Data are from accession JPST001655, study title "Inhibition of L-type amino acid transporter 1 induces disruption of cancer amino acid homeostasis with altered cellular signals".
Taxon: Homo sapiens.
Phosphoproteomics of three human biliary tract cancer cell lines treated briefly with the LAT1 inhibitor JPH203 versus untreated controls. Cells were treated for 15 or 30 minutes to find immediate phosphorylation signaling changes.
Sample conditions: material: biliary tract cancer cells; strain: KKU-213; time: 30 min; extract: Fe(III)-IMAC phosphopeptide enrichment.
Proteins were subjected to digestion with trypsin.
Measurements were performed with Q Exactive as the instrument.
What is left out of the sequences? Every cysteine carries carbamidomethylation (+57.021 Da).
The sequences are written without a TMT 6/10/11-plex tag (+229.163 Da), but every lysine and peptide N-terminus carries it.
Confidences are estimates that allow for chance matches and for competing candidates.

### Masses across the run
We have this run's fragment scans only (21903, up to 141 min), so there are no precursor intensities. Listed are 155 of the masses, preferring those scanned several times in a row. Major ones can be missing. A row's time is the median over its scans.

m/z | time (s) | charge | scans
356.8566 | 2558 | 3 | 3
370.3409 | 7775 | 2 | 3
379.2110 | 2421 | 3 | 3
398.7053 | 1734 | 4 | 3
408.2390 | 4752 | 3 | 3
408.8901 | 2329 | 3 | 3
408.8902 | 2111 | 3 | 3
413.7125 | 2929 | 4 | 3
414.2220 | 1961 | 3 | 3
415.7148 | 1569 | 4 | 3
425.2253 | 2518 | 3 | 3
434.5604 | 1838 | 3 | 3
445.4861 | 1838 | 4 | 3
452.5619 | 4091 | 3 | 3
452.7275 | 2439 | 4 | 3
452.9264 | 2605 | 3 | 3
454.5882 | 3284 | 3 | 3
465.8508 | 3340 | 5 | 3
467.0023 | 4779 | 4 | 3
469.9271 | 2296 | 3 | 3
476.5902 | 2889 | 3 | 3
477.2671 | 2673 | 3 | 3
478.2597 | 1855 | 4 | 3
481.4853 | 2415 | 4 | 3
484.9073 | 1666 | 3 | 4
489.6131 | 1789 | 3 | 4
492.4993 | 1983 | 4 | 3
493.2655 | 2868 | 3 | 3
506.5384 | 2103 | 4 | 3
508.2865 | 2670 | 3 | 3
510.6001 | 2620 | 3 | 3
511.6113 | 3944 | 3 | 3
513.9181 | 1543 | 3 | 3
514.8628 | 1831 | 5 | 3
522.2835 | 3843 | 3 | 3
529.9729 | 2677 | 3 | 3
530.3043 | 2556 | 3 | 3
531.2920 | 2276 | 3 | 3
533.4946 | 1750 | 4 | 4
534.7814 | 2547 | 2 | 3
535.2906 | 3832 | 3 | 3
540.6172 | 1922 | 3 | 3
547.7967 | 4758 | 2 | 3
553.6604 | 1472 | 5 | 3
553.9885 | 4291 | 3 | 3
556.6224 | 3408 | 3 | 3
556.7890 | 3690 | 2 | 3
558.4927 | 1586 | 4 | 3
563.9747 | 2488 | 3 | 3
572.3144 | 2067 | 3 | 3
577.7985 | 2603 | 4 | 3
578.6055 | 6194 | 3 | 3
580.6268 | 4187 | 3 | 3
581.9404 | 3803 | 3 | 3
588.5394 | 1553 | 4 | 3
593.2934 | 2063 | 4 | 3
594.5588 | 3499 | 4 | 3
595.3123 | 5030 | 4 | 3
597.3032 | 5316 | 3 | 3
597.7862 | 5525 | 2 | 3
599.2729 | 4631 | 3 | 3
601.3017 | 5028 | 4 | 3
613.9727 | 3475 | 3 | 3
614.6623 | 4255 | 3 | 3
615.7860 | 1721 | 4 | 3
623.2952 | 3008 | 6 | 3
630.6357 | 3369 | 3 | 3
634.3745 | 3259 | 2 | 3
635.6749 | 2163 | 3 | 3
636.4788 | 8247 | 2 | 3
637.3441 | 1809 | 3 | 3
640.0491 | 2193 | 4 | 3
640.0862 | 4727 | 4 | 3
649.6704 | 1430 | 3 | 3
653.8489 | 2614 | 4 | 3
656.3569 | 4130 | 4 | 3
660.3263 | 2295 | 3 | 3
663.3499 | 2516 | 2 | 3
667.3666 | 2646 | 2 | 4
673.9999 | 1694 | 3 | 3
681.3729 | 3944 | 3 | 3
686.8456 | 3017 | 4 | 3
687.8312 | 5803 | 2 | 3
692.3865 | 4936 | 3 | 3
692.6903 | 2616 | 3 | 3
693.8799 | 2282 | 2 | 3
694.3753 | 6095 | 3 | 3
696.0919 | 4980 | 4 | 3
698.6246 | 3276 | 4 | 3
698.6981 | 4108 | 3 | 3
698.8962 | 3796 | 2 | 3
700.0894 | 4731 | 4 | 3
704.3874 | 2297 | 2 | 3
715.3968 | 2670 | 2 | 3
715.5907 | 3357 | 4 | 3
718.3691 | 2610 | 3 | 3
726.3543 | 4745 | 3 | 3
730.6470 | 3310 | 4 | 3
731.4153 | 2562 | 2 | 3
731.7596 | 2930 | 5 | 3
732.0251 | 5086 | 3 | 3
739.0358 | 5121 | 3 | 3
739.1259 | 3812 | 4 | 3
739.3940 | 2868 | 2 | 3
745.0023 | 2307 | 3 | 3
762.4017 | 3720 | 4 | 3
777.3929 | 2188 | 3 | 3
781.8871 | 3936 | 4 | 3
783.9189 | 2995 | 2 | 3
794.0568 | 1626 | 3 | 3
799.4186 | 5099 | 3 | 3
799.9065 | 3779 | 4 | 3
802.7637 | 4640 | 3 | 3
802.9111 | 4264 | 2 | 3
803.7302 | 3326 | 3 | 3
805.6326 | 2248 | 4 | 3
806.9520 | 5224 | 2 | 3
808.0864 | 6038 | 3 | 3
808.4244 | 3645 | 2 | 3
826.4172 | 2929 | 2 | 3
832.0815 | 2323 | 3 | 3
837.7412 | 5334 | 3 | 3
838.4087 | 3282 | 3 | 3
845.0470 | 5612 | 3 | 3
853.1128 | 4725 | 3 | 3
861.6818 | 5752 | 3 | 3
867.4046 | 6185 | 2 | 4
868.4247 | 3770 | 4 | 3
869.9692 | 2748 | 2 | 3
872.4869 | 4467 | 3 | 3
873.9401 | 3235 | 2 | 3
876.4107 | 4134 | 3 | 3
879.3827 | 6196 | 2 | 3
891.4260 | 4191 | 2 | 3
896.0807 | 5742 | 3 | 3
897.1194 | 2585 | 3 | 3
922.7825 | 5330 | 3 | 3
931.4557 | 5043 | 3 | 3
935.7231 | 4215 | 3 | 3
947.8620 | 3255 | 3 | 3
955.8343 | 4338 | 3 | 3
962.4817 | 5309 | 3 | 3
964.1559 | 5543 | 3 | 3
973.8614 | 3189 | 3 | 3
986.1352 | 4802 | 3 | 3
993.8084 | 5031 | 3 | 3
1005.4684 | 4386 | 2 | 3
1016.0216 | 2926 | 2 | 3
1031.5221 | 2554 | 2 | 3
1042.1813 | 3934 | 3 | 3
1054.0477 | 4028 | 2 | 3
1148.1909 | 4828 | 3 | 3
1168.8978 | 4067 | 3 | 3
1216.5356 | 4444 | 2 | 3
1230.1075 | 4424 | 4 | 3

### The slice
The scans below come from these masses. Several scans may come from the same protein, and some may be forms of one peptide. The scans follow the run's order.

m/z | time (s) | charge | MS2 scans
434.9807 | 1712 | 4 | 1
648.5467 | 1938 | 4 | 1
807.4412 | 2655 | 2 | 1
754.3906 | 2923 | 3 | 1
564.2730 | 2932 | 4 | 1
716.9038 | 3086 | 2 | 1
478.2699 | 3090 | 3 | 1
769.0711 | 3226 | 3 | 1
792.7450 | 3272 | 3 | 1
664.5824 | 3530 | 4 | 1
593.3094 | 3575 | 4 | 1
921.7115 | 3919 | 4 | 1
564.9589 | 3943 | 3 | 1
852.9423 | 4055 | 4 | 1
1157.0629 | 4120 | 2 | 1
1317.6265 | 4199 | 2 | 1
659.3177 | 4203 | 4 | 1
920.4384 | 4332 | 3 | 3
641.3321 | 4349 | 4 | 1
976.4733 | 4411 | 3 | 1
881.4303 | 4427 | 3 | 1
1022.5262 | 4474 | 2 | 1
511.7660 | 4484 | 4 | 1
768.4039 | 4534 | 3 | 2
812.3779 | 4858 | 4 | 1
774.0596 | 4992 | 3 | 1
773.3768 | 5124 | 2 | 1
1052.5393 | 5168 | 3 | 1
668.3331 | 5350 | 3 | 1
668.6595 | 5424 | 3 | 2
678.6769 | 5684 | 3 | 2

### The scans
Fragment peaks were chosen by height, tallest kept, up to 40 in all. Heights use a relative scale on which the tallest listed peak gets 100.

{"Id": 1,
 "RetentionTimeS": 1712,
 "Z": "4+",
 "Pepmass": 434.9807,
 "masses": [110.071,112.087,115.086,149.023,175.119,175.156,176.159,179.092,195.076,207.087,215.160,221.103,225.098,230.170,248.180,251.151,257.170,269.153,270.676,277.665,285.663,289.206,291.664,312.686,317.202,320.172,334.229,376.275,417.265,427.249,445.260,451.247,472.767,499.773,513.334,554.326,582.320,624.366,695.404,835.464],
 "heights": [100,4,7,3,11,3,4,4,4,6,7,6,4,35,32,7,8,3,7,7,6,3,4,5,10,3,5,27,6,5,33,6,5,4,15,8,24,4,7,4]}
Ion assignments: y1+ 376.275 | y2+ 513.334 | y2++ 257.170 | b1+ 317.202 | b2+ 445.260 | b3+ 582.320 | b3++ 291.664 | b4+ 695.404 | y3-NH3+ 624.366 | y3-NH3++ 312.686 | y6-H3PO4++ 472.767 | b2-H2O+ 427.249 | b6-H3PO4++ 451.247 | b7-H3PO4++ 499.773 | a1+ 289.206 | a2+ 417.265 | a3+ 554.326 | internal-HL 251.151 | H immonium 110.071 | whole tag 230.170
Assignment: SQHLHS(ph)PQHK
Confidence: 0.99
Close rivals: none close

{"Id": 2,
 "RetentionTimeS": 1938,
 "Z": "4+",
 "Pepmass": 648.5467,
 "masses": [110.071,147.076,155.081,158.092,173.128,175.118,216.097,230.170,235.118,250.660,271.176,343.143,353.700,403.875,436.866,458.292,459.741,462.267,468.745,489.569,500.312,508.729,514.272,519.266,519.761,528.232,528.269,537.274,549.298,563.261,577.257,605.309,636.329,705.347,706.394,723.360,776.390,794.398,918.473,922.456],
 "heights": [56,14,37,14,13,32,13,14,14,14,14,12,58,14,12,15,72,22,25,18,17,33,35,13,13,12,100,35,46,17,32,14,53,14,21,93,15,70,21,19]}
Ion assignments: y1+ 175.118 | y4+ 462.267 | y5+ 549.298 | y6+ 636.329 | y7+ 723.360 | y8+ 794.398 | y9+ 922.456 | b2+ 500.312 | b2++ 250.660 | b6++ 508.729 | b7++ 577.257 | b12+++ 528.232 | y1-NH3+ 158.092 | y2-NH3+ 271.176 | y7-H2O+ 705.347 | y8-H2O+ 776.390 | b4-H3PO4+ 706.394 | b4-H3PO4++ 353.700 | b6-H3PO4+ 918.473 | b6-H3PO4++ 459.741 | b7-H3PO4++ 528.269 | b9-H3PO4++ 605.309 | internal-PG 155.081 | internal-SQ 216.097 | internal-HP 235.118 | internal-PGMG 343.143 | H immonium 110.071 | whole tag 230.170
Assignment: NRHS(ph)PDHPGMGSSQASSSSSLR
Confidence: 0.99
Close rivals: none close

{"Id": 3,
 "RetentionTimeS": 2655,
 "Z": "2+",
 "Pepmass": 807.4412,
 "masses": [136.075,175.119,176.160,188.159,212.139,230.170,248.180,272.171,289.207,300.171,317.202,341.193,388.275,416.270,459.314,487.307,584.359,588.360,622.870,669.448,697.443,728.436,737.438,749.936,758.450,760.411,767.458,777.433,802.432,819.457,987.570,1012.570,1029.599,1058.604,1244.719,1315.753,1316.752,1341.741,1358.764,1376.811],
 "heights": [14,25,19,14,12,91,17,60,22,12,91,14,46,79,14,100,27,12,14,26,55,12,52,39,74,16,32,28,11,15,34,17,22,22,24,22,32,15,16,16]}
Ion assignments: y1+ 175.119 | y2+ 272.171 | b1+ 317.202 | b2+ 416.270 | b3+ 487.307 | b4+ 584.359 | b5+ 697.443 | b9++ 588.360 | y3-H3PO4+ 341.193 | y7-H3PO4+ 819.457 | y9-H3PO4+ 1029.599 | b10-H3PO4+ 1244.719 | b10-H3PO4++ 622.870 | a1+ 289.207 | a2+ 388.275 | a3+ 459.314 | a5+ 669.448 | p-H3PO4++ 758.450 | whole tag 230.170
Assignment: SVAPLPPQRS(ph)PR
Confidence: 0.99
Close rivals: none close

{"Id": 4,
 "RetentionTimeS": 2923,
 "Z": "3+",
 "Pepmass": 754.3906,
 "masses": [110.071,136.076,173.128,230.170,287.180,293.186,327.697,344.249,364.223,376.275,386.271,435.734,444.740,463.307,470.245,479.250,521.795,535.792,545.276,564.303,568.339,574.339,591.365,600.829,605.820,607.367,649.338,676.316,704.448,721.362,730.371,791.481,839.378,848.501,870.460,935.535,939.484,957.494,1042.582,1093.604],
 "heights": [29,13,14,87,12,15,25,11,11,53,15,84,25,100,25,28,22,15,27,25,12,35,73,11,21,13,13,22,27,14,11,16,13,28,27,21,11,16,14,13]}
Ion assignments: y1+ 376.275 | y2+ 463.307 | y3+ 591.365 | y4+ 704.448 | y5+ 791.481 | y6+ 848.501 | y7+ 935.535 | y9+ 1093.604 | b1+ 386.271 | b3++ 293.186 | y3-NH3+ 574.339 | y3-H2O++ 287.180 | b3-NH3+ 568.339 | b4-H3PO4++ 327.697 | b6-H3PO4+ 870.460 | b6-H3PO4++ 435.734 | b7-H3PO4+ 957.494 | b7-H3PO4++ 479.250 | b8-H3PO4++ 535.792 | b9-H3PO4++ 564.303 | b13-H3PO4++ 730.371 | whole tag 230.170
Assignment: RAQS(ph)TDSLGTSGSLQSK
Confidence: 0.90
Close rivals: RAQST(ph)DSLGTSGSLQSK (0.05)

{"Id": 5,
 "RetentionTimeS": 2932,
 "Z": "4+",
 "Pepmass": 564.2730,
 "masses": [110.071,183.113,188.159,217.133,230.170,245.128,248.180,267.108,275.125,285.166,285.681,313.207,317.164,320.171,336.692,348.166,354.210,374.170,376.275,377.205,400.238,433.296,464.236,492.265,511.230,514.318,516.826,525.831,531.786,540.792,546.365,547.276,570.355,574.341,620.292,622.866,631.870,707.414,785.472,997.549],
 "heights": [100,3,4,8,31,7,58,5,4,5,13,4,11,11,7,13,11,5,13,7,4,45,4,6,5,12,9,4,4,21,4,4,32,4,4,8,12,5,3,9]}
Ion assignments: y1+ 376.275 | y2+ 433.296 | y3+ 570.355 | y3++ 285.681 | y4+ 707.414 | y4++ 354.210 | y6++ 492.265 | y7++ 540.792 | b1+ 377.205 | b2+ 464.236 | y7-H2O++ 531.786 | b2-CH4SO+ 400.238 | b3-H3PO4+ 547.276 | internal-PF-CO 217.133 | internal-PF 245.128 | internal-EH 267.108 | internal-HH 275.125 | internal-PFE 374.170 | internal-PFEH 511.230 | H immonium 110.071 | whole tag 230.170
Assignment: M(ox)ST(ph)SQNSIPFEHHGK
Confidence: 0.40
Close rivals: M(ox)STSQNS(ph)IPFEHHGK (0.30); M(ox)STS(ph)QNSIPFEHHGK (0.25)

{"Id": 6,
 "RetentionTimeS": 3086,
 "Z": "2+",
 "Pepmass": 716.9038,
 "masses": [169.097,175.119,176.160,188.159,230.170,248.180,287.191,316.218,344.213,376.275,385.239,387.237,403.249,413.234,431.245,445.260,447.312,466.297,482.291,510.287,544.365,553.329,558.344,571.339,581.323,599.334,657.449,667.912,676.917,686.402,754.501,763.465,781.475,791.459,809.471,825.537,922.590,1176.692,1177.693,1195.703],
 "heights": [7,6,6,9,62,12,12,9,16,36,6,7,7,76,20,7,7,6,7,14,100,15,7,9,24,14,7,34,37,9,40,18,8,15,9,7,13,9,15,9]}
Ion assignments: y1+ 376.275 | y2+ 447.312 | y3+ 544.365 | y4+ 657.449 | y5+ 754.501 | y6+ 825.537 | y7+ 922.590 | b1+ 287.191 | b2+ 344.213 | b3-H3PO4+ 413.234 | b4-H3PO4+ 510.287 | b5-H3PO4+ 581.323 | b7-H3PO4+ 791.459 | a2+ 316.218 | p-H3PO4++ 667.912 | internal-PA 169.097 | whole tag 230.170
Assignment: GGS(ph)PAPLPAK
Confidence: 0.99
Close rivals: none close

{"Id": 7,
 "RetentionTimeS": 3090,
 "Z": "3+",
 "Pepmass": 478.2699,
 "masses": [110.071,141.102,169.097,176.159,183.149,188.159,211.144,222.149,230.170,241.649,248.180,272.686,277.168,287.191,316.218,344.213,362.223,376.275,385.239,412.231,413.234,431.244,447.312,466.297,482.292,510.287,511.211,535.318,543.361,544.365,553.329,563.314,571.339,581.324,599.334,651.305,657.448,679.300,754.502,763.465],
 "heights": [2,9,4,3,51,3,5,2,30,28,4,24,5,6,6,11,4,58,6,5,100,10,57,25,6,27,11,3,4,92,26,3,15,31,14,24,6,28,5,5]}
Same neutral mass as scan 6, at another charge and at about the same time. Shared peaks include scan 6's b1+, b2+, y1+, y2+, y3+, y4+ and y5+.
Ion assignments: y1+ 376.275 | y2+ 447.312 | y3+ 544.365 | y3++ 272.686 | y4+ 657.448 | y5+ 754.502 | b1+ 287.191 | b2+ 344.213 | b3+ 511.211 | b5+ 679.300 | b3-H3PO4+ 413.234 | b4-H3PO4+ 510.287 | b5-H3PO4+ 581.324 | a2+ 316.218 | a5+ 651.305 | internal-PA-CO 141.102 | internal-PA 169.097 | internal-PL-CO 183.149 | internal-PL 211.144 | whole tag 230.170
Assignment: GGS(ph)PAPLPAK
Confidence: 0.99
Close rivals: none close

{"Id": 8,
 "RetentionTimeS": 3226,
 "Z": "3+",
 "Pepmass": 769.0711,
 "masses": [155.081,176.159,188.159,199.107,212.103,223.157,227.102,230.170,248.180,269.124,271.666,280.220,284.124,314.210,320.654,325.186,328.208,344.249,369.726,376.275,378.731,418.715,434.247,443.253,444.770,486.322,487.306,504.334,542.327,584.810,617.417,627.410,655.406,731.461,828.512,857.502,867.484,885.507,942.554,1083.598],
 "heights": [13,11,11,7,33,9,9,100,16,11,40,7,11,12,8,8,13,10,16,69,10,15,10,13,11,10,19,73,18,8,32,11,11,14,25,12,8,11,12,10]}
Ion assignments: y1+ 376.275 | y2+ 504.334 | y3+ 617.417 | y4+ 731.461 | y5+ 828.512 | y7+ 942.554 | b3++ 320.654 | y2-H2O+ 486.322 | y2-NH3+ 487.306 | b3-H3PO4+ 542.327 | b3-H3PO4++ 271.666 | b4-H3PO4+ 655.406 | b4-H3PO4++ 328.208 | b5-H3PO4++ 378.731 | b5-H2O++ 418.715 | b6-H3PO4++ 443.253 | b9-H3PO4++ 584.810 | internal-GP 155.081 | internal-EP-CO 199.107 | internal-PN 212.103 | internal-EP 227.102 | internal-GPN 269.124 | internal-PEG 284.124 | internal-PNI 325.186 | whole tag 230.170
Assignment: RSS(ph)ITEPEGPGGPNIQK
Confidence: 0.75
Close rivals: RS(ph)SITEPEGPGGPNIQK (0.20)

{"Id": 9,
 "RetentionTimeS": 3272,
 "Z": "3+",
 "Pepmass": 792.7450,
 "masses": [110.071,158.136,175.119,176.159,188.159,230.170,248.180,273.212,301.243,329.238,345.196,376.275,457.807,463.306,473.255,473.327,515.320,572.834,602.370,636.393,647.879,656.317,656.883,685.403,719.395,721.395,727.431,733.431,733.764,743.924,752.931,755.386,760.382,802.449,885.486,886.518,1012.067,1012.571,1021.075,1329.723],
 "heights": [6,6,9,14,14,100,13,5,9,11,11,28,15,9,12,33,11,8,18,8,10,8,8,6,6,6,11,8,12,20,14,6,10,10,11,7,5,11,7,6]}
Ion assignments: y1+ 376.275 | y2+ 473.327 | y6+ 886.518 | b1+ 345.196 | b3+ 473.255 | y4-NH3+ 685.403 | b6-H3PO4+ 656.317 | b7-H3PO4+ 755.386 | whole tag 230.170
Assignment: DAGGGS(ph)VLKS(ph)PSQTPK
Confidence: 0.70
Close rivals: DAGGGS(ph)VLKSPSQT(ph)PK (0.05); DAGGGS(ph)VLKSPS(ph)QTPK (0.05)

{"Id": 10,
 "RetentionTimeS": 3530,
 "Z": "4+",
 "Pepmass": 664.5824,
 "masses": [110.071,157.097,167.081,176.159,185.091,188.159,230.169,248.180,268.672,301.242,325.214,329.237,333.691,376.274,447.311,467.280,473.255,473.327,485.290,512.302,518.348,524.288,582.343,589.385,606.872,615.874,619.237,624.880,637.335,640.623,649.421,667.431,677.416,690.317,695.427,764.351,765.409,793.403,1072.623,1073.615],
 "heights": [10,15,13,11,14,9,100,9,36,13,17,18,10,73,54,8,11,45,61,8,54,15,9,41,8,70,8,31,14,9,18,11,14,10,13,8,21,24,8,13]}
Ion assignments: y1+ 376.274 | y2+ 447.311 | y3+ 518.348 | y4+ 589.385 | b1+ 329.237 | b5+ 793.403 | b3-H3PO4+ 485.290 | b4-H3PO4+ 582.343 | b5-H3PO4+ 695.427 | a1+ 301.242 | a5+ 765.409 | internal-PSAM(ox)TD 619.237 | whole tag 230.169
Assignment: VSS(ph)PLPSPSAM(ox)TDAANSQAAAK
Confidence: 0.75
Close rivals: VS(ph)SPLPSPSAM(ox)TDAANSQAAAK (0.15)

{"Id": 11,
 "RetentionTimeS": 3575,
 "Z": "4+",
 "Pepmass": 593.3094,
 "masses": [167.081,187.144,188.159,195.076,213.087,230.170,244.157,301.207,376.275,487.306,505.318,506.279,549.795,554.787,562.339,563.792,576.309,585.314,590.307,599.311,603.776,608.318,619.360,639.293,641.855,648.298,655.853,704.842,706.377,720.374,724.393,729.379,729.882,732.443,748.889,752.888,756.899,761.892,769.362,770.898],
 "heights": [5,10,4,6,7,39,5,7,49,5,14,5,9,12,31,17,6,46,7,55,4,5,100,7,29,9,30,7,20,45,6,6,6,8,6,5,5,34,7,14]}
Ion assignments: y1+ 376.275 | y2+ 505.318 | y3+ 562.339 | y4+ 619.360 | y5+ 732.443 | b1+ 301.207 | b10++ 648.298 | b11++ 704.842 | b12++ 769.362 | y2-H2O+ 487.306 | y2-H2O++ 244.157 | b4-H2O+ 585.314 | b9-H3PO4++ 563.792 | b9-H2O++ 603.776 | b10-H3PO4++ 599.311 | b10-H2O++ 639.293 | b11-H3PO4++ 655.853 | b12-H3PO4++ 720.374 | b13-H3PO4++ 770.898 | whole tag 230.170
Assignment: ASQSRPNSS(ph)ALETLGGEK
Confidence: 0.30
Close rivals: ASQS(ph)RPNSSALETLGGEK (0.25); ASQSRPNS(ph)SALETLGGEK (0.25); AS(ph)QSRPNSSALETLGGEK (0.15)

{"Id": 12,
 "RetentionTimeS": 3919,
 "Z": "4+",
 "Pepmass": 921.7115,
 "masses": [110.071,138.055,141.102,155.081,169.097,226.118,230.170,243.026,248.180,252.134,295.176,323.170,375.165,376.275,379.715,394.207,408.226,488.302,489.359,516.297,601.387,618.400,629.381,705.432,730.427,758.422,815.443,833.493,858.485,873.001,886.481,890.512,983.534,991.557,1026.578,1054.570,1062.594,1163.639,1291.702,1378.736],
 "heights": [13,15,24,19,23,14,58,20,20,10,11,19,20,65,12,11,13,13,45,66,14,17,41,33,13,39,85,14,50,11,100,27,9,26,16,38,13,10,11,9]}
Ion assignments: y1+ 376.275 | y2+ 489.359 | y3+ 618.400 | y4+ 705.432 | y6+ 833.493 | y7+ 890.512 | y8+ 991.557 | y9+ 1062.594 | y10+ 1163.639 | y12+ 1291.702 | y13+ 1378.736 | b3+ 516.297 | b4+ 629.381 | b5+ 758.422 | b6+ 815.443 | b7+ 886.481 | b8+ 983.534 | b9+ 1054.570 | a3+ 488.302 | a4+ 601.387 | a5+ 730.427 | a7+ 858.485 | a9+ 1026.578 | internal-AP-CO 141.102 | internal-PG 155.081 | internal-AP 169.097 | internal-PQ 226.118 | internal-PGP 252.134 | internal-PAPG 323.170 | internal-PGPAA 394.207 | H immonium 110.071 | whole tag 230.170
Assignment: TGQLEGAPAPGPAAS(ph)PQTLDHSGATATGGASELK
Confidence: 0.80
Close rivals: TGQLEGAPAPGPAASPQT(ph)LDHSGATATGGASELK (0.15)

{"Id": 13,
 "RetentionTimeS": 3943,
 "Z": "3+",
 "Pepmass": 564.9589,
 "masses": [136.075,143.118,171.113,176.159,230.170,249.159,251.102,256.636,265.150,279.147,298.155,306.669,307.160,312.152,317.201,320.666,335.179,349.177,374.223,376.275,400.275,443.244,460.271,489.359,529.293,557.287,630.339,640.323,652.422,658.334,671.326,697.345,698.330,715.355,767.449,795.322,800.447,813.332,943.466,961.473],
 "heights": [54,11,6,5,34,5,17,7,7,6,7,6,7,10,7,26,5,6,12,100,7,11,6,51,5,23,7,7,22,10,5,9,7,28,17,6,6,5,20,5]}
Ion assignments: y1+ 376.275 | y2+ 489.359 | y3+ 652.422 | y4+ 767.449 | b1+ 317.201 | b2+ 374.223 | b6+ 813.332 | y6-H2O++ 460.271 | b3-H3PO4+ 443.244 | b4-H3PO4+ 557.287 | b5-H3PO4+ 658.334 | b6-H3PO4+ 715.355 | b6-H2O+ 795.322 | b8-H3PO4+ 943.466 | internal-GL-CO 143.118 | internal-GL 171.113 | Y immonium 136.075 | whole tag 230.170
Assignment: SGS(ph)NTGLDYIK
Confidence: 0.98
Close rivals: none close

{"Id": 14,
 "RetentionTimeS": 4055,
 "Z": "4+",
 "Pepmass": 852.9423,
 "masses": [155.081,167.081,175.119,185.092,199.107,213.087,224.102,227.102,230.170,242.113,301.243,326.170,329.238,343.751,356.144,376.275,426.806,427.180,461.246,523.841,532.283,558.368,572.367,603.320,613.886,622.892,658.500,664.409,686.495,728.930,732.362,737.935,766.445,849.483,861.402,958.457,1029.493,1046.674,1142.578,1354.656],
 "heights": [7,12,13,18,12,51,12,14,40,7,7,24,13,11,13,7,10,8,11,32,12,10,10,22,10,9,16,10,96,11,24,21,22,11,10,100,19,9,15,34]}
Ion assignments: y1+ 175.119 | y4+ 461.246 | y5+ 532.283 | y6+ 603.320 | y7+ 732.362 | y8+ 861.402 | y9+ 958.457 | y10+ 1029.493 | y11+ 1142.578 | y13+ 1354.656 | b1+ 329.238 | b2+ 686.495 | b2++ 343.751 | b6-H3PO4+ 1046.674 | b6-H3PO4++ 523.841 | b7-H3PO4++ 572.367 | b8-H3PO4++ 622.892 | b10-H3PO4++ 737.935 | b11-H3PO4++ 766.445 | a1+ 301.243 | a2+ 658.500 | internal-GP 155.081 | internal-PS-H2O 167.081 | internal-PS 185.092 | internal-PT 199.107 | internal-PD 213.087 | internal-GPS-H2O 224.102 | internal-PE 227.102 | internal-GPS 242.113 | internal-PDL 326.170 | internal-PEE 356.144 | internal-APEE 427.180 | whole tag 230.170
Assignment: VKPPPS(ph)PTTEGPSLQPDLAPEEAAGTQR
Confidence: 0.99
Close rivals: none close

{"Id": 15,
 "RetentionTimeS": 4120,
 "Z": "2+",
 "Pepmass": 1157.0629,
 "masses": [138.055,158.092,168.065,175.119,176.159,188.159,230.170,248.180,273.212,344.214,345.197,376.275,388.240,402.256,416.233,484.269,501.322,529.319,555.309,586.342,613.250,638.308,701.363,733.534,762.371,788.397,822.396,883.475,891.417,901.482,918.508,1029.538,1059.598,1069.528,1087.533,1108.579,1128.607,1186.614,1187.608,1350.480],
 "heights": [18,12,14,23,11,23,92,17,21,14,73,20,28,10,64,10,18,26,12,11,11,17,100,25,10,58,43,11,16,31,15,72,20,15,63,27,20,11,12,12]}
Ion assignments: y1+ 175.119 | y6+ 638.308 | y8+ 822.396 | b1+ 345.197 | b2+ 416.233 | b3+ 529.319 | b4+ 586.342 | b5+ 701.363 | b6+ 788.397 | b7+ 901.482 | b8+ 1029.538 | b9+ 1128.607 | y1-NH3+ 158.092 | y9-H3PO4+ 891.417 | y11-H3PO4+ 1087.533 | y12-H3PO4+ 1186.614 | b7-H2O+ 883.475 | a2+ 388.240 | a3+ 501.322 | whole tag 230.170 | y12-H3PO4+ 13C 1187.608
Assignment: DALGDSLQVPVS(ph)PSSTTSSR
Confidence: 0.95
Close rivals: none close

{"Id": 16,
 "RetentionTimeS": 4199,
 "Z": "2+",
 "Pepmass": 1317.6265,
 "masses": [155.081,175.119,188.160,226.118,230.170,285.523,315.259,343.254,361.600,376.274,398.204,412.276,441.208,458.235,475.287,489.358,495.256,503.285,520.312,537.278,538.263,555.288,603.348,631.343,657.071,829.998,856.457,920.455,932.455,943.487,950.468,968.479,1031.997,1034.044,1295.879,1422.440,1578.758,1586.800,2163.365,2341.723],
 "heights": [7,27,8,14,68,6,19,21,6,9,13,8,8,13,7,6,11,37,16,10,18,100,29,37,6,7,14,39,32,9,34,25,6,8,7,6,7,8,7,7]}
Ion assignments: y1+ 175.119 | y4+ 458.235 | y5+ 555.288 | b1+ 343.254 | b2+ 503.285 | b3+ 631.343 | b5+ 856.457 | b6+ 943.487 | b13+ 1586.800 | y4-NH3+ 441.208 | y5-H2O+ 537.278 | y5-NH3+ 538.263 | y10-H3PO4+ 950.468 | a1+ 315.259 | a2+ 475.287 | a3+ 603.348 | internal-PG 155.081 | internal-QP 226.118 | whole tag 230.170
Assignment: LCQPQSTGSLLGDPAASS(ph)PPGER
Confidence: 0.75
Close rivals: LCQPQSTGSLLGDPAAS(ph)SPPGER (0.05)

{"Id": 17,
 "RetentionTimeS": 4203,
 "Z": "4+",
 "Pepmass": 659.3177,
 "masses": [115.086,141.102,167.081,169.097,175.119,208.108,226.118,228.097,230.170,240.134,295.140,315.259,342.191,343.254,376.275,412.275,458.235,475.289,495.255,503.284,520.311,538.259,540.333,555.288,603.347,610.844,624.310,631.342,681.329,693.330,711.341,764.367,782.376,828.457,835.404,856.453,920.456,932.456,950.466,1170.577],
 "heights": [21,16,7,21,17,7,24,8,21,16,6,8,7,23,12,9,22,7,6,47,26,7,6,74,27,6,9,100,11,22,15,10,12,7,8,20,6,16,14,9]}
Ion assignments: y1+ 175.119 | y4+ 458.235 | y5+ 555.288 | b1+ 343.254 | b2+ 503.284 | b3+ 631.342 | b5+ 856.453 | y5-NH3+ 538.259 | y6-H3PO4+ 624.310 | y7-H3PO4+ 711.341 | y8-H3PO4+ 782.376 | y10-H3PO4+ 950.466 | b9-H2O+ 1170.577 | a1+ 315.259 | a2+ 475.289 | a3+ 603.347 | a5+ 828.457 | internal-PA-CO 141.102 | internal-PA 169.097 | internal-QP 226.118 | internal-PAA 240.134 | whole tag 230.170
Assignment: LCQPQSTGSLLGDPAASS(ph)PPGER
Confidence: 0.95
Close rivals: none close

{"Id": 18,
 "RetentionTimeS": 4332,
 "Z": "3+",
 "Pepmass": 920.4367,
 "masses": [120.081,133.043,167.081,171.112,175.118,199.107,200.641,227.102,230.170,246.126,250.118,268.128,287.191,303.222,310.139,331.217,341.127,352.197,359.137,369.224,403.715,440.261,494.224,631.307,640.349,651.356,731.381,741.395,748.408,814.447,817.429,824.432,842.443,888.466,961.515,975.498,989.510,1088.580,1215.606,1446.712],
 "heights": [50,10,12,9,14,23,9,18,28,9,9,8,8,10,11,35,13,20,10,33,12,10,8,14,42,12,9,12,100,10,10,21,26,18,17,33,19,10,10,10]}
Ion assignments: y1+ 175.118 | y3+ 369.224 | y4+ 440.261 | y6+ 651.356 | y7+ 748.408 | b1+ 331.217 | b4+ 640.349 | b5+ 741.395 | b6+ 842.443 | b7+ 989.510 | b9+ 1215.606 | y3-NH3+ 352.197 | y7-NH3+ 731.381 | y8-H3PO4+ 817.429 | y9-H3PO4+ 888.466 | y10-H3PO4+ 975.498 | y11-H3PO4+ 1088.580 | y14-H3PO4+ 1446.712 | b6-H2O+ 824.432 | a1+ 303.222 | a6+ 814.447 | a7+ 961.515 | internal-PT-CO 171.112 | internal-PT 199.107 | internal-PE 227.102 | internal-PPD 310.139 | internal-PTC-H2O 341.127 | internal-PTC 359.137 | F immonium 120.081 | C(cam) immonium 133.043 | whole tag 230.170
Assignment: TPPDTTFPEPTCLSAS(ph)PPNAPPR
Confidence: 0.99
Close rivals: none close

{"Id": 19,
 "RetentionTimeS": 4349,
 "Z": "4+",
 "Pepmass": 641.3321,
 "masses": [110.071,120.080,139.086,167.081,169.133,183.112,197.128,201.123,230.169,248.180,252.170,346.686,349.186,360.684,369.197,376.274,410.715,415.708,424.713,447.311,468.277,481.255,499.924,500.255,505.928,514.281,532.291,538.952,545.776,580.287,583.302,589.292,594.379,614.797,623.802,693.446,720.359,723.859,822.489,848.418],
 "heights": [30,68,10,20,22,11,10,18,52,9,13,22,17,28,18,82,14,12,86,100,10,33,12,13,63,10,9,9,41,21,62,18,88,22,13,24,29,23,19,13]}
Ion assignments: y1+ 376.274 | y2+ 447.311 | y3+ 594.379 | y4+ 693.446 | y5+ 822.489 | b2+ 468.277 | b3+ 583.302 | b4+ 720.359 | b4++ 360.684 | b5+ 848.418 | b5++ 424.713 | b6++ 481.255 | b7++ 545.776 | b8++ 589.292 | b5-H2O++ 415.708 | b8-H2O++ 580.287 | b9-H3PO4++ 623.802 | b11-H3PO4++ 723.859 | internal-PV-CO 169.133 | internal-LS-H2O 183.112 | internal-PV 197.128 | internal-LS 201.123 | H immonium 110.071 | F immonium 120.080 | whole tag 230.169
Assignment: THDHQLESS(ph)LSPVEVFAK
Confidence: 0.45
Close rivals: THDHQLES(ph)SLSPVEVFAK (0.35); THDHQLESSLS(ph)PVEVFAK (0.20)

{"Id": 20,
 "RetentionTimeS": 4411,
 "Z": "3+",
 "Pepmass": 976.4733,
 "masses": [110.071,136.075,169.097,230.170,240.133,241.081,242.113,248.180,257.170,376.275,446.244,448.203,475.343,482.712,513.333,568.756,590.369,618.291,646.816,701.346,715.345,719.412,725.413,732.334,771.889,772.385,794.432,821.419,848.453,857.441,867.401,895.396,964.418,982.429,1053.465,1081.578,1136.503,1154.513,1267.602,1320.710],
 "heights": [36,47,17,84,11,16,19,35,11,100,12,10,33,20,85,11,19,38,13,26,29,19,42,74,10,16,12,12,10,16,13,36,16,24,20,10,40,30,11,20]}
Ion assignments: y1+ 376.275 | y2+ 513.333 | y2++ 257.170 | y4+ 725.413 | b2+ 446.244 | b4+ 618.291 | b5+ 732.334 | b6+ 895.396 | b7+ 982.429 | b8+ 1053.465 | b9+ 1154.513 | b10+ 1267.602 | y5-H3PO4+ 794.432 | y8-H3PO4+ 1081.578 | y11-H3PO4+ 1320.710 | b7-H2O+ 964.418 | b9-H2O+ 1136.503 | a6+ 867.401 | internal-PA 169.097 | internal-PAA 240.133 | H immonium 110.071 | Y immonium 136.075 | whole tag 230.170
Assignment: SEGDNYSATLLEPAASSLS(ph)PDHK
Confidence: 0.95
Close rivals: none close

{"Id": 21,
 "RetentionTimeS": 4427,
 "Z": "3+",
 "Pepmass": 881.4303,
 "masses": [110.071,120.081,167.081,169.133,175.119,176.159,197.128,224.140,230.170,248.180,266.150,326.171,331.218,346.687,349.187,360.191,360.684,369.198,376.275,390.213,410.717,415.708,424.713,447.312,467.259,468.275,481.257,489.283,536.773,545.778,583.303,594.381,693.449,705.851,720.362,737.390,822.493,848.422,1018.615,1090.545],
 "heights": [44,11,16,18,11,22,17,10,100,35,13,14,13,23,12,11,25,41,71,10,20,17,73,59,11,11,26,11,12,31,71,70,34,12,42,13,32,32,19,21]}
Ion assignments: y1+ 376.275 | y2+ 447.312 | y3+ 594.381 | y4+ 693.449 | y5+ 822.493 | y7+ 1018.615 | b1+ 331.218 | b2+ 468.275 | b3+ 583.303 | b4+ 720.362 | b4++ 360.684 | b5+ 848.422 | b5++ 424.713 | b6++ 481.257 | b7+ 1090.545 | b7++ 545.778 | b5-H2O++ 415.708 | b7-H2O++ 536.773 | internal-PV-CO 169.133 | internal-PV 197.128 | internal-PVE 326.171 | H immonium 110.071 | F immonium 120.081 | whole tag 230.170
Assignment: THDHQLES(ph)SLS(ph)PVEVFAK
Confidence: 0.45
Close rivals: THDHQLESS(ph)LS(ph)PVEVFAK (0.40); THDHQLES(ph)S(ph)LSPVEVFAK (0.10)

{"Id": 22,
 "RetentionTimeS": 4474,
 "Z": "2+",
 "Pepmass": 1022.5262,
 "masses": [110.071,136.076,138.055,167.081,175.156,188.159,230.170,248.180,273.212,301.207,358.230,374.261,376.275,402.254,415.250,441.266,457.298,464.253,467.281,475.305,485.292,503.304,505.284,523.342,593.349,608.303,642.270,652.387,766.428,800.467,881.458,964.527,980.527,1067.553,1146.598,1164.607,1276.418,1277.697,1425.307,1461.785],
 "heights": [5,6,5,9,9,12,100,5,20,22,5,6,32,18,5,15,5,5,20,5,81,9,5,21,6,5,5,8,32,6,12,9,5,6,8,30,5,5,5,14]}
Ion assignments: y1+ 376.275 | y2+ 523.342 | y3+ 652.387 | y4+ 766.428 | y5+ 881.458 | y6+ 980.527 | y7+ 1067.553 | y8+ 1164.607 | y9+ 1277.697 | b1+ 301.207 | b2+ 402.254 | b3+ 503.304 | y8-H2O+ 1146.598 | b3-H2O+ 485.292 | a1+ 273.212 | a2+ 374.261 | a3+ 475.305 | internal-PSVDNE 642.270 | whole tag 230.170
Assignment: ATTPS(ph)LPSVDNEFK
Confidence: 0.55
Close rivals: ATT(ph)PSLPSVDNEFK (0.45)

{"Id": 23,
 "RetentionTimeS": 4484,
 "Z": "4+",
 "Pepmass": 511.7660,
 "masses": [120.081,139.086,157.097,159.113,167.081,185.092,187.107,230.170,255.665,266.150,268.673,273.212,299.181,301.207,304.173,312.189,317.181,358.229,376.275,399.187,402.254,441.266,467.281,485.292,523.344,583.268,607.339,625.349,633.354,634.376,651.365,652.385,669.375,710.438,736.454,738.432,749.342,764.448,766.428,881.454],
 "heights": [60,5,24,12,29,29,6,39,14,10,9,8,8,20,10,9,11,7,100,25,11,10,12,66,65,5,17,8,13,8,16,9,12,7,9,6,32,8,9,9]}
Ion assignments: y1+ 376.275 | y2+ 523.344 | y3+ 652.385 | y4+ 766.428 | y5+ 881.454 | b1+ 301.207 | b2+ 402.254 | b3+ 583.268 | y3-H2O+ 634.376 | b3-H3PO4+ 485.292 | b5-H3PO4+ 669.375 | b5-H2O+ 749.342 | a1+ 273.212 | internal-PS-CO 157.097 | internal-SV-CO 159.113 | internal-PS-H2O 167.081 | internal-PS 185.092 | internal-SV 187.107 | internal-PSVD 399.187 | F immonium 120.081 | whole tag 230.170
Assignment: ATT(ph)PSLPSVDNEFK
Confidence: 0.98
Close rivals: none close

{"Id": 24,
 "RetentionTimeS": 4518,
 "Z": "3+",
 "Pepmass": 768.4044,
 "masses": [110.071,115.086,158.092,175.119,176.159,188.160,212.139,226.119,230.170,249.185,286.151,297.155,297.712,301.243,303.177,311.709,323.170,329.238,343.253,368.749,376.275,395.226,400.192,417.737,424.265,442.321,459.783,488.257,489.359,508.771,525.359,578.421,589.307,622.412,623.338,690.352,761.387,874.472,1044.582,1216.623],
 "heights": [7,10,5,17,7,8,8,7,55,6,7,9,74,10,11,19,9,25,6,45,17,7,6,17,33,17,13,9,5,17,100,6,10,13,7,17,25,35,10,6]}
Ion assignments: y1+ 175.119 | y2+ 303.177 | y4+ 488.257 | y5+ 589.307 | y6+ 690.352 | y7+ 761.387 | y8+ 874.472 | y10+ 1044.582 | y12+ 1216.623 | b1+ 329.238 | b2+ 442.321 | b3+ 623.338 | y1-NH3+ 158.092 | y2-NH3+ 286.151 | y3-NH3+ 400.192 | b3-H3PO4+ 525.359 | b4-H3PO4+ 622.412 | a1+ 301.243 | internal-PQ 226.119 | internal-PQA 297.155 | internal-PPQ 323.170 | whole tag 230.170
Assignment: VLT(ph)PPQAAGDGILATTANQR
Confidence: 0.99
Close rivals: none close

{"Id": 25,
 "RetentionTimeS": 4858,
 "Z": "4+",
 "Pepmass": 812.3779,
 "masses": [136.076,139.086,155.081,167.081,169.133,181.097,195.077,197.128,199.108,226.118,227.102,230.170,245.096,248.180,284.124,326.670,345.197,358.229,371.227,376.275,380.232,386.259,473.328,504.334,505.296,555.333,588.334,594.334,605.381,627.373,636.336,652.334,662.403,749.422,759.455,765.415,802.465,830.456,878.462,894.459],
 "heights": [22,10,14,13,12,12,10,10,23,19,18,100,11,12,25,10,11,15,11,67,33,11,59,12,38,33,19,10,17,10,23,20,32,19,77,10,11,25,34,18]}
Ion assignments: y1+ 376.275 | y2+ 504.334 | y3+ 605.381 | y4+ 662.403 | y5+ 759.455 | y5++ 380.232 | b2+ 358.229 | b3+ 505.296 | b4+ 652.334 | b5+ 765.415 | b6+ 894.459 | y5-H2O++ 371.227 | b4-CH4SO+ 588.334 | b6-CH4SO+ 830.456 | internal-PG 155.081 | internal-EP-CO 199.108 | internal-PAG 226.118 | internal-EP 227.102 | internal-PEG 284.124 | whole tag 230.170
Assignment: GAFM(ox)LEPEGM(ox)S(ph)PMEPAGVSPMPGTQK
Confidence: 0.25
Close rivals: GAFM(ox)LEPEGMS(ph)PMEPAGVSPM(ox)PGTQK (0.20); GAFM(ox)LEPEGM(ox)SPMEPAGVS(ph)PMPGTQK (0.15); GAFM(ox)LEPEGMS(ph)PM(ox)EPAGVSPMPGTQK (0.10)

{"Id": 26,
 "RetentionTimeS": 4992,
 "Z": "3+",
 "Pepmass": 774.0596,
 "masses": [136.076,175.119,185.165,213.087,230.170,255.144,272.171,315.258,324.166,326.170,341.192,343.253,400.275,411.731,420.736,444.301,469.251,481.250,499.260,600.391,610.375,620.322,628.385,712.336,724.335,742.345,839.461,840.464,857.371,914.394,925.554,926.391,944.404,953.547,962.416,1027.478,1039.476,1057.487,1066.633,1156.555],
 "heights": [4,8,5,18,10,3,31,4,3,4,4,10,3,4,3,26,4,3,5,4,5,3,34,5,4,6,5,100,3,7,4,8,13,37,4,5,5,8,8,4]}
Ion assignments: y1+ 175.119 | y2+ 272.171 | b1+ 343.253 | b2+ 444.301 | b4+ 628.385 | b6+ 840.464 | b7+ 953.547 | b8+ 1066.633 | y2-NH3+ 255.144 | y3-H3PO4+ 341.192 | y5-H3PO4+ 499.260 | y7-H3PO4+ 742.345 | y8-H3PO4+ 857.371 | y9-H3PO4+ 944.404 | y10-H3PO4+ 1057.487 | y11-H3PO4+ 1156.555 | b4-H2O+ 610.375 | a1+ 315.258 | a4+ 600.391 | a7+ 925.554 | internal-PD 213.087 | internal-PDI 326.170 | whole tag 230.170
Assignment: LTPSPDIIVLSDNEASS(ph)PR
Confidence: 0.95
Close rivals: none close

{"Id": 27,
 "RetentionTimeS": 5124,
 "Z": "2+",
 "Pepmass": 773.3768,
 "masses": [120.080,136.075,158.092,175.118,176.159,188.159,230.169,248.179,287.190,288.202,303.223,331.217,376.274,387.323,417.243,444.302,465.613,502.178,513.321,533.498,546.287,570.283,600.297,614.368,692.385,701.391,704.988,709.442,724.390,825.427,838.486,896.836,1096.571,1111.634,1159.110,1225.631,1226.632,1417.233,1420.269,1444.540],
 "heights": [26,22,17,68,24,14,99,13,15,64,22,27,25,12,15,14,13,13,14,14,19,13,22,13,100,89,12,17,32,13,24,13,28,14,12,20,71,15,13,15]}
Ion assignments: y1+ 175.118 | y2+ 288.202 | y3+ 417.243 | y4+ 546.287 | b1+ 331.217 | b2+ 444.302 | y1-NH3+ 158.092 | b3-H3PO4+ 513.321 | a1+ 303.223 | p-H3PO4++ 724.390 | whole tag 230.169
Assignment: TLS(ph)M(ox)IEEEIR
Confidence: 0.99
Close rivals: none close

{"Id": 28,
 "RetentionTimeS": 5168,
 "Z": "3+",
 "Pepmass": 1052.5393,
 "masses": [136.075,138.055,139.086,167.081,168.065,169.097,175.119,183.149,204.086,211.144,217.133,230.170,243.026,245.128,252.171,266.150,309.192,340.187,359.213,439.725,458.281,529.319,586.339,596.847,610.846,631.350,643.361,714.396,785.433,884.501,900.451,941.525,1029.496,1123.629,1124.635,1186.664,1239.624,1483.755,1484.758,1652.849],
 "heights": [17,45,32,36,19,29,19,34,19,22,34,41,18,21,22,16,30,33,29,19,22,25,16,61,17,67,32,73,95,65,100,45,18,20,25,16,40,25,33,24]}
Ion assignments: y1+ 175.119 | b3+ 643.361 | b4+ 714.396 | b5+ 785.433 | Y immonium 136.075
Assignment: EQRAAAPLS(ph)IAAPPLPAYPPAHS(ph)QRR isolated at M+1
Confidence: 0.40
Close rivals: EQRAAAPLSIAAPPLPAY(ph)PPAHS(ph)QRR isolated at M+1 (0.10); EQRAAAPLS(ph)IAAPPLPAY(ph)PPAHSQRR isolated at M+1 (0.10)

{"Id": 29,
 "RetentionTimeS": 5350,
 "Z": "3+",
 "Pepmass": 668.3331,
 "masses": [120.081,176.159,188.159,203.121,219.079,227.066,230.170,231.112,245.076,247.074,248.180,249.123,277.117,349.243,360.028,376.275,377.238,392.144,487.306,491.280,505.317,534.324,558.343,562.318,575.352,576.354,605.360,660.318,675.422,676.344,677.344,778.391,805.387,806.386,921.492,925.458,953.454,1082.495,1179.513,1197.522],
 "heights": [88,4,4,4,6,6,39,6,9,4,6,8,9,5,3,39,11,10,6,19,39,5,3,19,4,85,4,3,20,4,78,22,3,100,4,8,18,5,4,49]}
Ion assignments: y1+ 376.275 | y2+ 505.317 | y3+ 576.354 | y4+ 675.422 | y6+ 921.492 | b1+ 377.238 | b2+ 491.280 | b3+ 562.318 | b4+ 677.344 | b5+ 806.386 | b6+ 953.454 | b7+ 1082.495 | b8+ 1197.522 | y2-H2O+ 487.306 | y3-H2O+ 558.343 | b4-NH3+ 660.318 | b8-H2O+ 1179.513 | a1+ 349.243 | a3+ 534.324 | a5+ 778.391 | a6+ 925.458 | internal-DM-CO 219.079 | internal-DE-H2O 227.066 | internal-DE 245.076 | internal-DM 247.074 | internal-EF-CO 249.123 | internal-EF 277.117 | internal-DEF 392.144 | F immonium 120.081 | whole tag 230.170
Assignment: FNADEFEDMVAEK
Confidence: 0.99
Close rivals: none close

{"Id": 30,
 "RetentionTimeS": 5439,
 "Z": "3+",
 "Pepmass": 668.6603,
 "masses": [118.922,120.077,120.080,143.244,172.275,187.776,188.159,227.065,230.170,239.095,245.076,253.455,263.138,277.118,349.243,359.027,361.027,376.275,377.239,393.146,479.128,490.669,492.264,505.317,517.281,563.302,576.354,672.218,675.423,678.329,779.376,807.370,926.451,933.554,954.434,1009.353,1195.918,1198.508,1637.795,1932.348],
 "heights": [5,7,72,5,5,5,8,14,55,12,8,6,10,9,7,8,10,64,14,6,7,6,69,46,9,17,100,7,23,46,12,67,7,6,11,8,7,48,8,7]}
Relative to scan 29, this peptide measures about 0.98 Da heavier. Recurring here: that scan's b1+, y1+, y2+, y3+ and y4+. Moved by the same mass: that scan's b2+ to 492.264, b3+ to 563.302, b4+ to 678.329, b5+ to 807.370, b6+ to 954.434.
Ion assignments: y1+ 376.275 | y2+ 505.317 | y3+ 576.354 | y4+ 675.423 | b1+ 377.239 | b2+ 492.264 | b3+ 563.302 | b4+ 678.329 | b5+ 807.370 | b6+ 954.434 | b8+ 1198.508 | a1+ 349.243 | a5+ 779.376 | internal-DE-H2O 227.065 | internal-DE 245.076 | internal-EF 277.118 | F immonium 120.080 | whole tag 230.170
Assignment: FN(deam)ADEFEDMVAEK
Confidence: 0.99
Close rivals: none close

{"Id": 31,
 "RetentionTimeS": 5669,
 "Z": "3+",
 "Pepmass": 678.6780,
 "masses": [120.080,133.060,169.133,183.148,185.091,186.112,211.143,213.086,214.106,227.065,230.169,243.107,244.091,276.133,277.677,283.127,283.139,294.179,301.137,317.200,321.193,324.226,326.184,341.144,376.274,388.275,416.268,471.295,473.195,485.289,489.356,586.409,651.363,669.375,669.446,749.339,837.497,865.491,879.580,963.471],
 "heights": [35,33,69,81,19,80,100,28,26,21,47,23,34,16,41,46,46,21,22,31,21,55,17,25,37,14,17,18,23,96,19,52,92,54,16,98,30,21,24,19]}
Ion assignments: y1+ 133.060 | y4+ 473.195 | b1+ 317.200 | b2+ 416.268 | b7+ 963.471 | y2-H2O+ 243.107 | y2-NH3+ 244.091 | b3-H3PO4+ 485.289 | b5-H3PO4+ 669.375 | b5-H2O+ 749.339 | b7-H3PO4+ 865.491 | a2+ 388.275 | internal-PVP 294.179 | internal-PLL 324.226 | internal-QPD 341.144 | internal-PLLF 471.295 | F immonium 120.080 | whole tag 230.169
Assignment: SVS(ph)PSPVPLLFQPDQN
Confidence: 0.75
Close rivals: SVSPS(ph)PVPLLFQPDQN (0.10)

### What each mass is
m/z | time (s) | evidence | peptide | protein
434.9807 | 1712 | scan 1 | SQHLHS(ph)PQHK | NHS
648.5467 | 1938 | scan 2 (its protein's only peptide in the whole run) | NRHS(ph)PDHPGMGSSQASSSSSLR | MED19 (rests on one peptide)
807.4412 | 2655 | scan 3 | SVAPLPPQRS(ph)PR | RTKN
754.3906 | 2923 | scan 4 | RAQS(ph)TDSLGTSGSLQSK (site uncertain) | RABEP1
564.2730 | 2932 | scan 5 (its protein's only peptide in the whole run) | M(ox)ST(ph)SQNSIPFEHHGK (site uncertain) | CSNK1D (rests on one peptide)
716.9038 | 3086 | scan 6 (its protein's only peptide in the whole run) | GGS(ph)PAPLPAK | BICRA (rests on one peptide)
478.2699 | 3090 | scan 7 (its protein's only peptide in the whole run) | GGS(ph)PAPLPAK | BICRA (rests on one peptide)
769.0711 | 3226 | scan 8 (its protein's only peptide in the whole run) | RSS(ph)ITEPEGPGGPNIQK (site uncertain) | PPP1R13B (rests on one peptide)
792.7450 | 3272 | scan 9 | DAGGGS(ph)VLKS(ph)PSQTPK (site uncertain) | HRH1
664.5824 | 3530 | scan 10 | VSS(ph)PLPSPSAM(ox)TDAANSQAAAK (site uncertain) | GATAD2B
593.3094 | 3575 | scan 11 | ASQSRPNSS(ph)ALETLGGEK (site uncertain) | STK10
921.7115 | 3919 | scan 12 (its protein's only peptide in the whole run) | TGQLEGAPAPGPAAS(ph)PQTLDHSGATATGGASELK (site uncertain) | FOXA1 (rests on one peptide)
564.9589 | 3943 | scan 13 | SGS(ph)NTGLDYIK | HRH1
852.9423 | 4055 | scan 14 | VKPPPS(ph)PTTEGPSLQPDLAPEEAAGTQR | PALM2AKAP2
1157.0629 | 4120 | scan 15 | DALGDSLQVPVS(ph)PSSTTSSR | PALM2AKAP2
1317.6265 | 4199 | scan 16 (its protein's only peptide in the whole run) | LCQPQSTGSLLGDPAASS(ph)PPGER (site uncertain) | ELL (rests on one peptide)
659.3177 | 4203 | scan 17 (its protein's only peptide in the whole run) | LCQPQSTGSLLGDPAASS(ph)PPGER | ELL (rests on one peptide)
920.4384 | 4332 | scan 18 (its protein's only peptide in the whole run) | TPPDTTFPEPTCLSAS(ph)PPNAPPR | ARHGAP10 (rests on one peptide)
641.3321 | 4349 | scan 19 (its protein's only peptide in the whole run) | THDHQLESS(ph)LSPVEVFAK (site uncertain) | DSN1 (rests on one peptide)
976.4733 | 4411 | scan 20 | SEGDNYSATLLEPAASSLS(ph)PDHK | PALM2AKAP2
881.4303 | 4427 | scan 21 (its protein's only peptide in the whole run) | THDHQLES(ph)SLS(ph)PVEVFAK (site uncertain) | DSN1 (rests on one peptide)
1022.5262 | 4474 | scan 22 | ATTPS(ph)LPSVDNEFK (site uncertain) | NHS
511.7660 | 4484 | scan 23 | ATT(ph)PSLPSVDNEFK | NHS
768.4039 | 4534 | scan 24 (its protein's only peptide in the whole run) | VLT(ph)PPQAAGDGILATTANQR | PHF12 (rests on one peptide)
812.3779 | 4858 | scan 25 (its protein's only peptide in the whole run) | GAFM(ox)LEPEGM(ox)S(ph)PMEPAGVSPMPGTQK (only a guess) | NCAPH2, if the peptide is right (rests on one peptide)
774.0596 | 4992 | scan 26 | LTPSPDIIVLSDNEASS(ph)PR | GATAD2B
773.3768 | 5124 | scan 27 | TLS(ph)M(ox)IEEEIR | PALM2AKAP2
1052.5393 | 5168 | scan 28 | EQRAAAPLS(ph)IAAPPLPAYPPAHS(ph)QRR isolated at M+1 (only a guess) | NHS, if the peptide is right
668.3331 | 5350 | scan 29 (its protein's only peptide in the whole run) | FNADEFEDMVAEK | RPL10 (rests on one peptide)
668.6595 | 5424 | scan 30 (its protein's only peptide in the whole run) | FN(deam)ADEFEDMVAEK | RPL10 (rests on one peptide)
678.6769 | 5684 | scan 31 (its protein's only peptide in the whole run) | SVS(ph)PSPVPLLFQPDQN (site uncertain) | KIF23 (or a close relative) (rests on one peptide)

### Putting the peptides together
- Scans 1, 22 and 23: 2 peptides of Actin remodeling regulator NHS (NHS, Q6T4R5). These scans cover residues 566-575 and 995-1008 of its 1651 residues. Scan 28 may belong here too.
- Scans 9 and 13: 2 peptides of Histamine H1 receptor (HRH1, P35367). These scans cover residues 266-281 and 378-388 of its 487 residues.
- Scans 10 and 26: 2 peptides of Transcriptional repressor p66-beta (GATAD2B, Q8WXI9). These scans cover residues 119-137 and 332-353 of its 593 residues.
- Scans 14, 15, 20 and 27: 4 peptides of PALM2-AKAP2 fusion protein (PALM2AKAP2, Q9Y2D5). These scans cover residues 208-230, 372-391, 949-958 and 1004-1031 of its 1103 residues.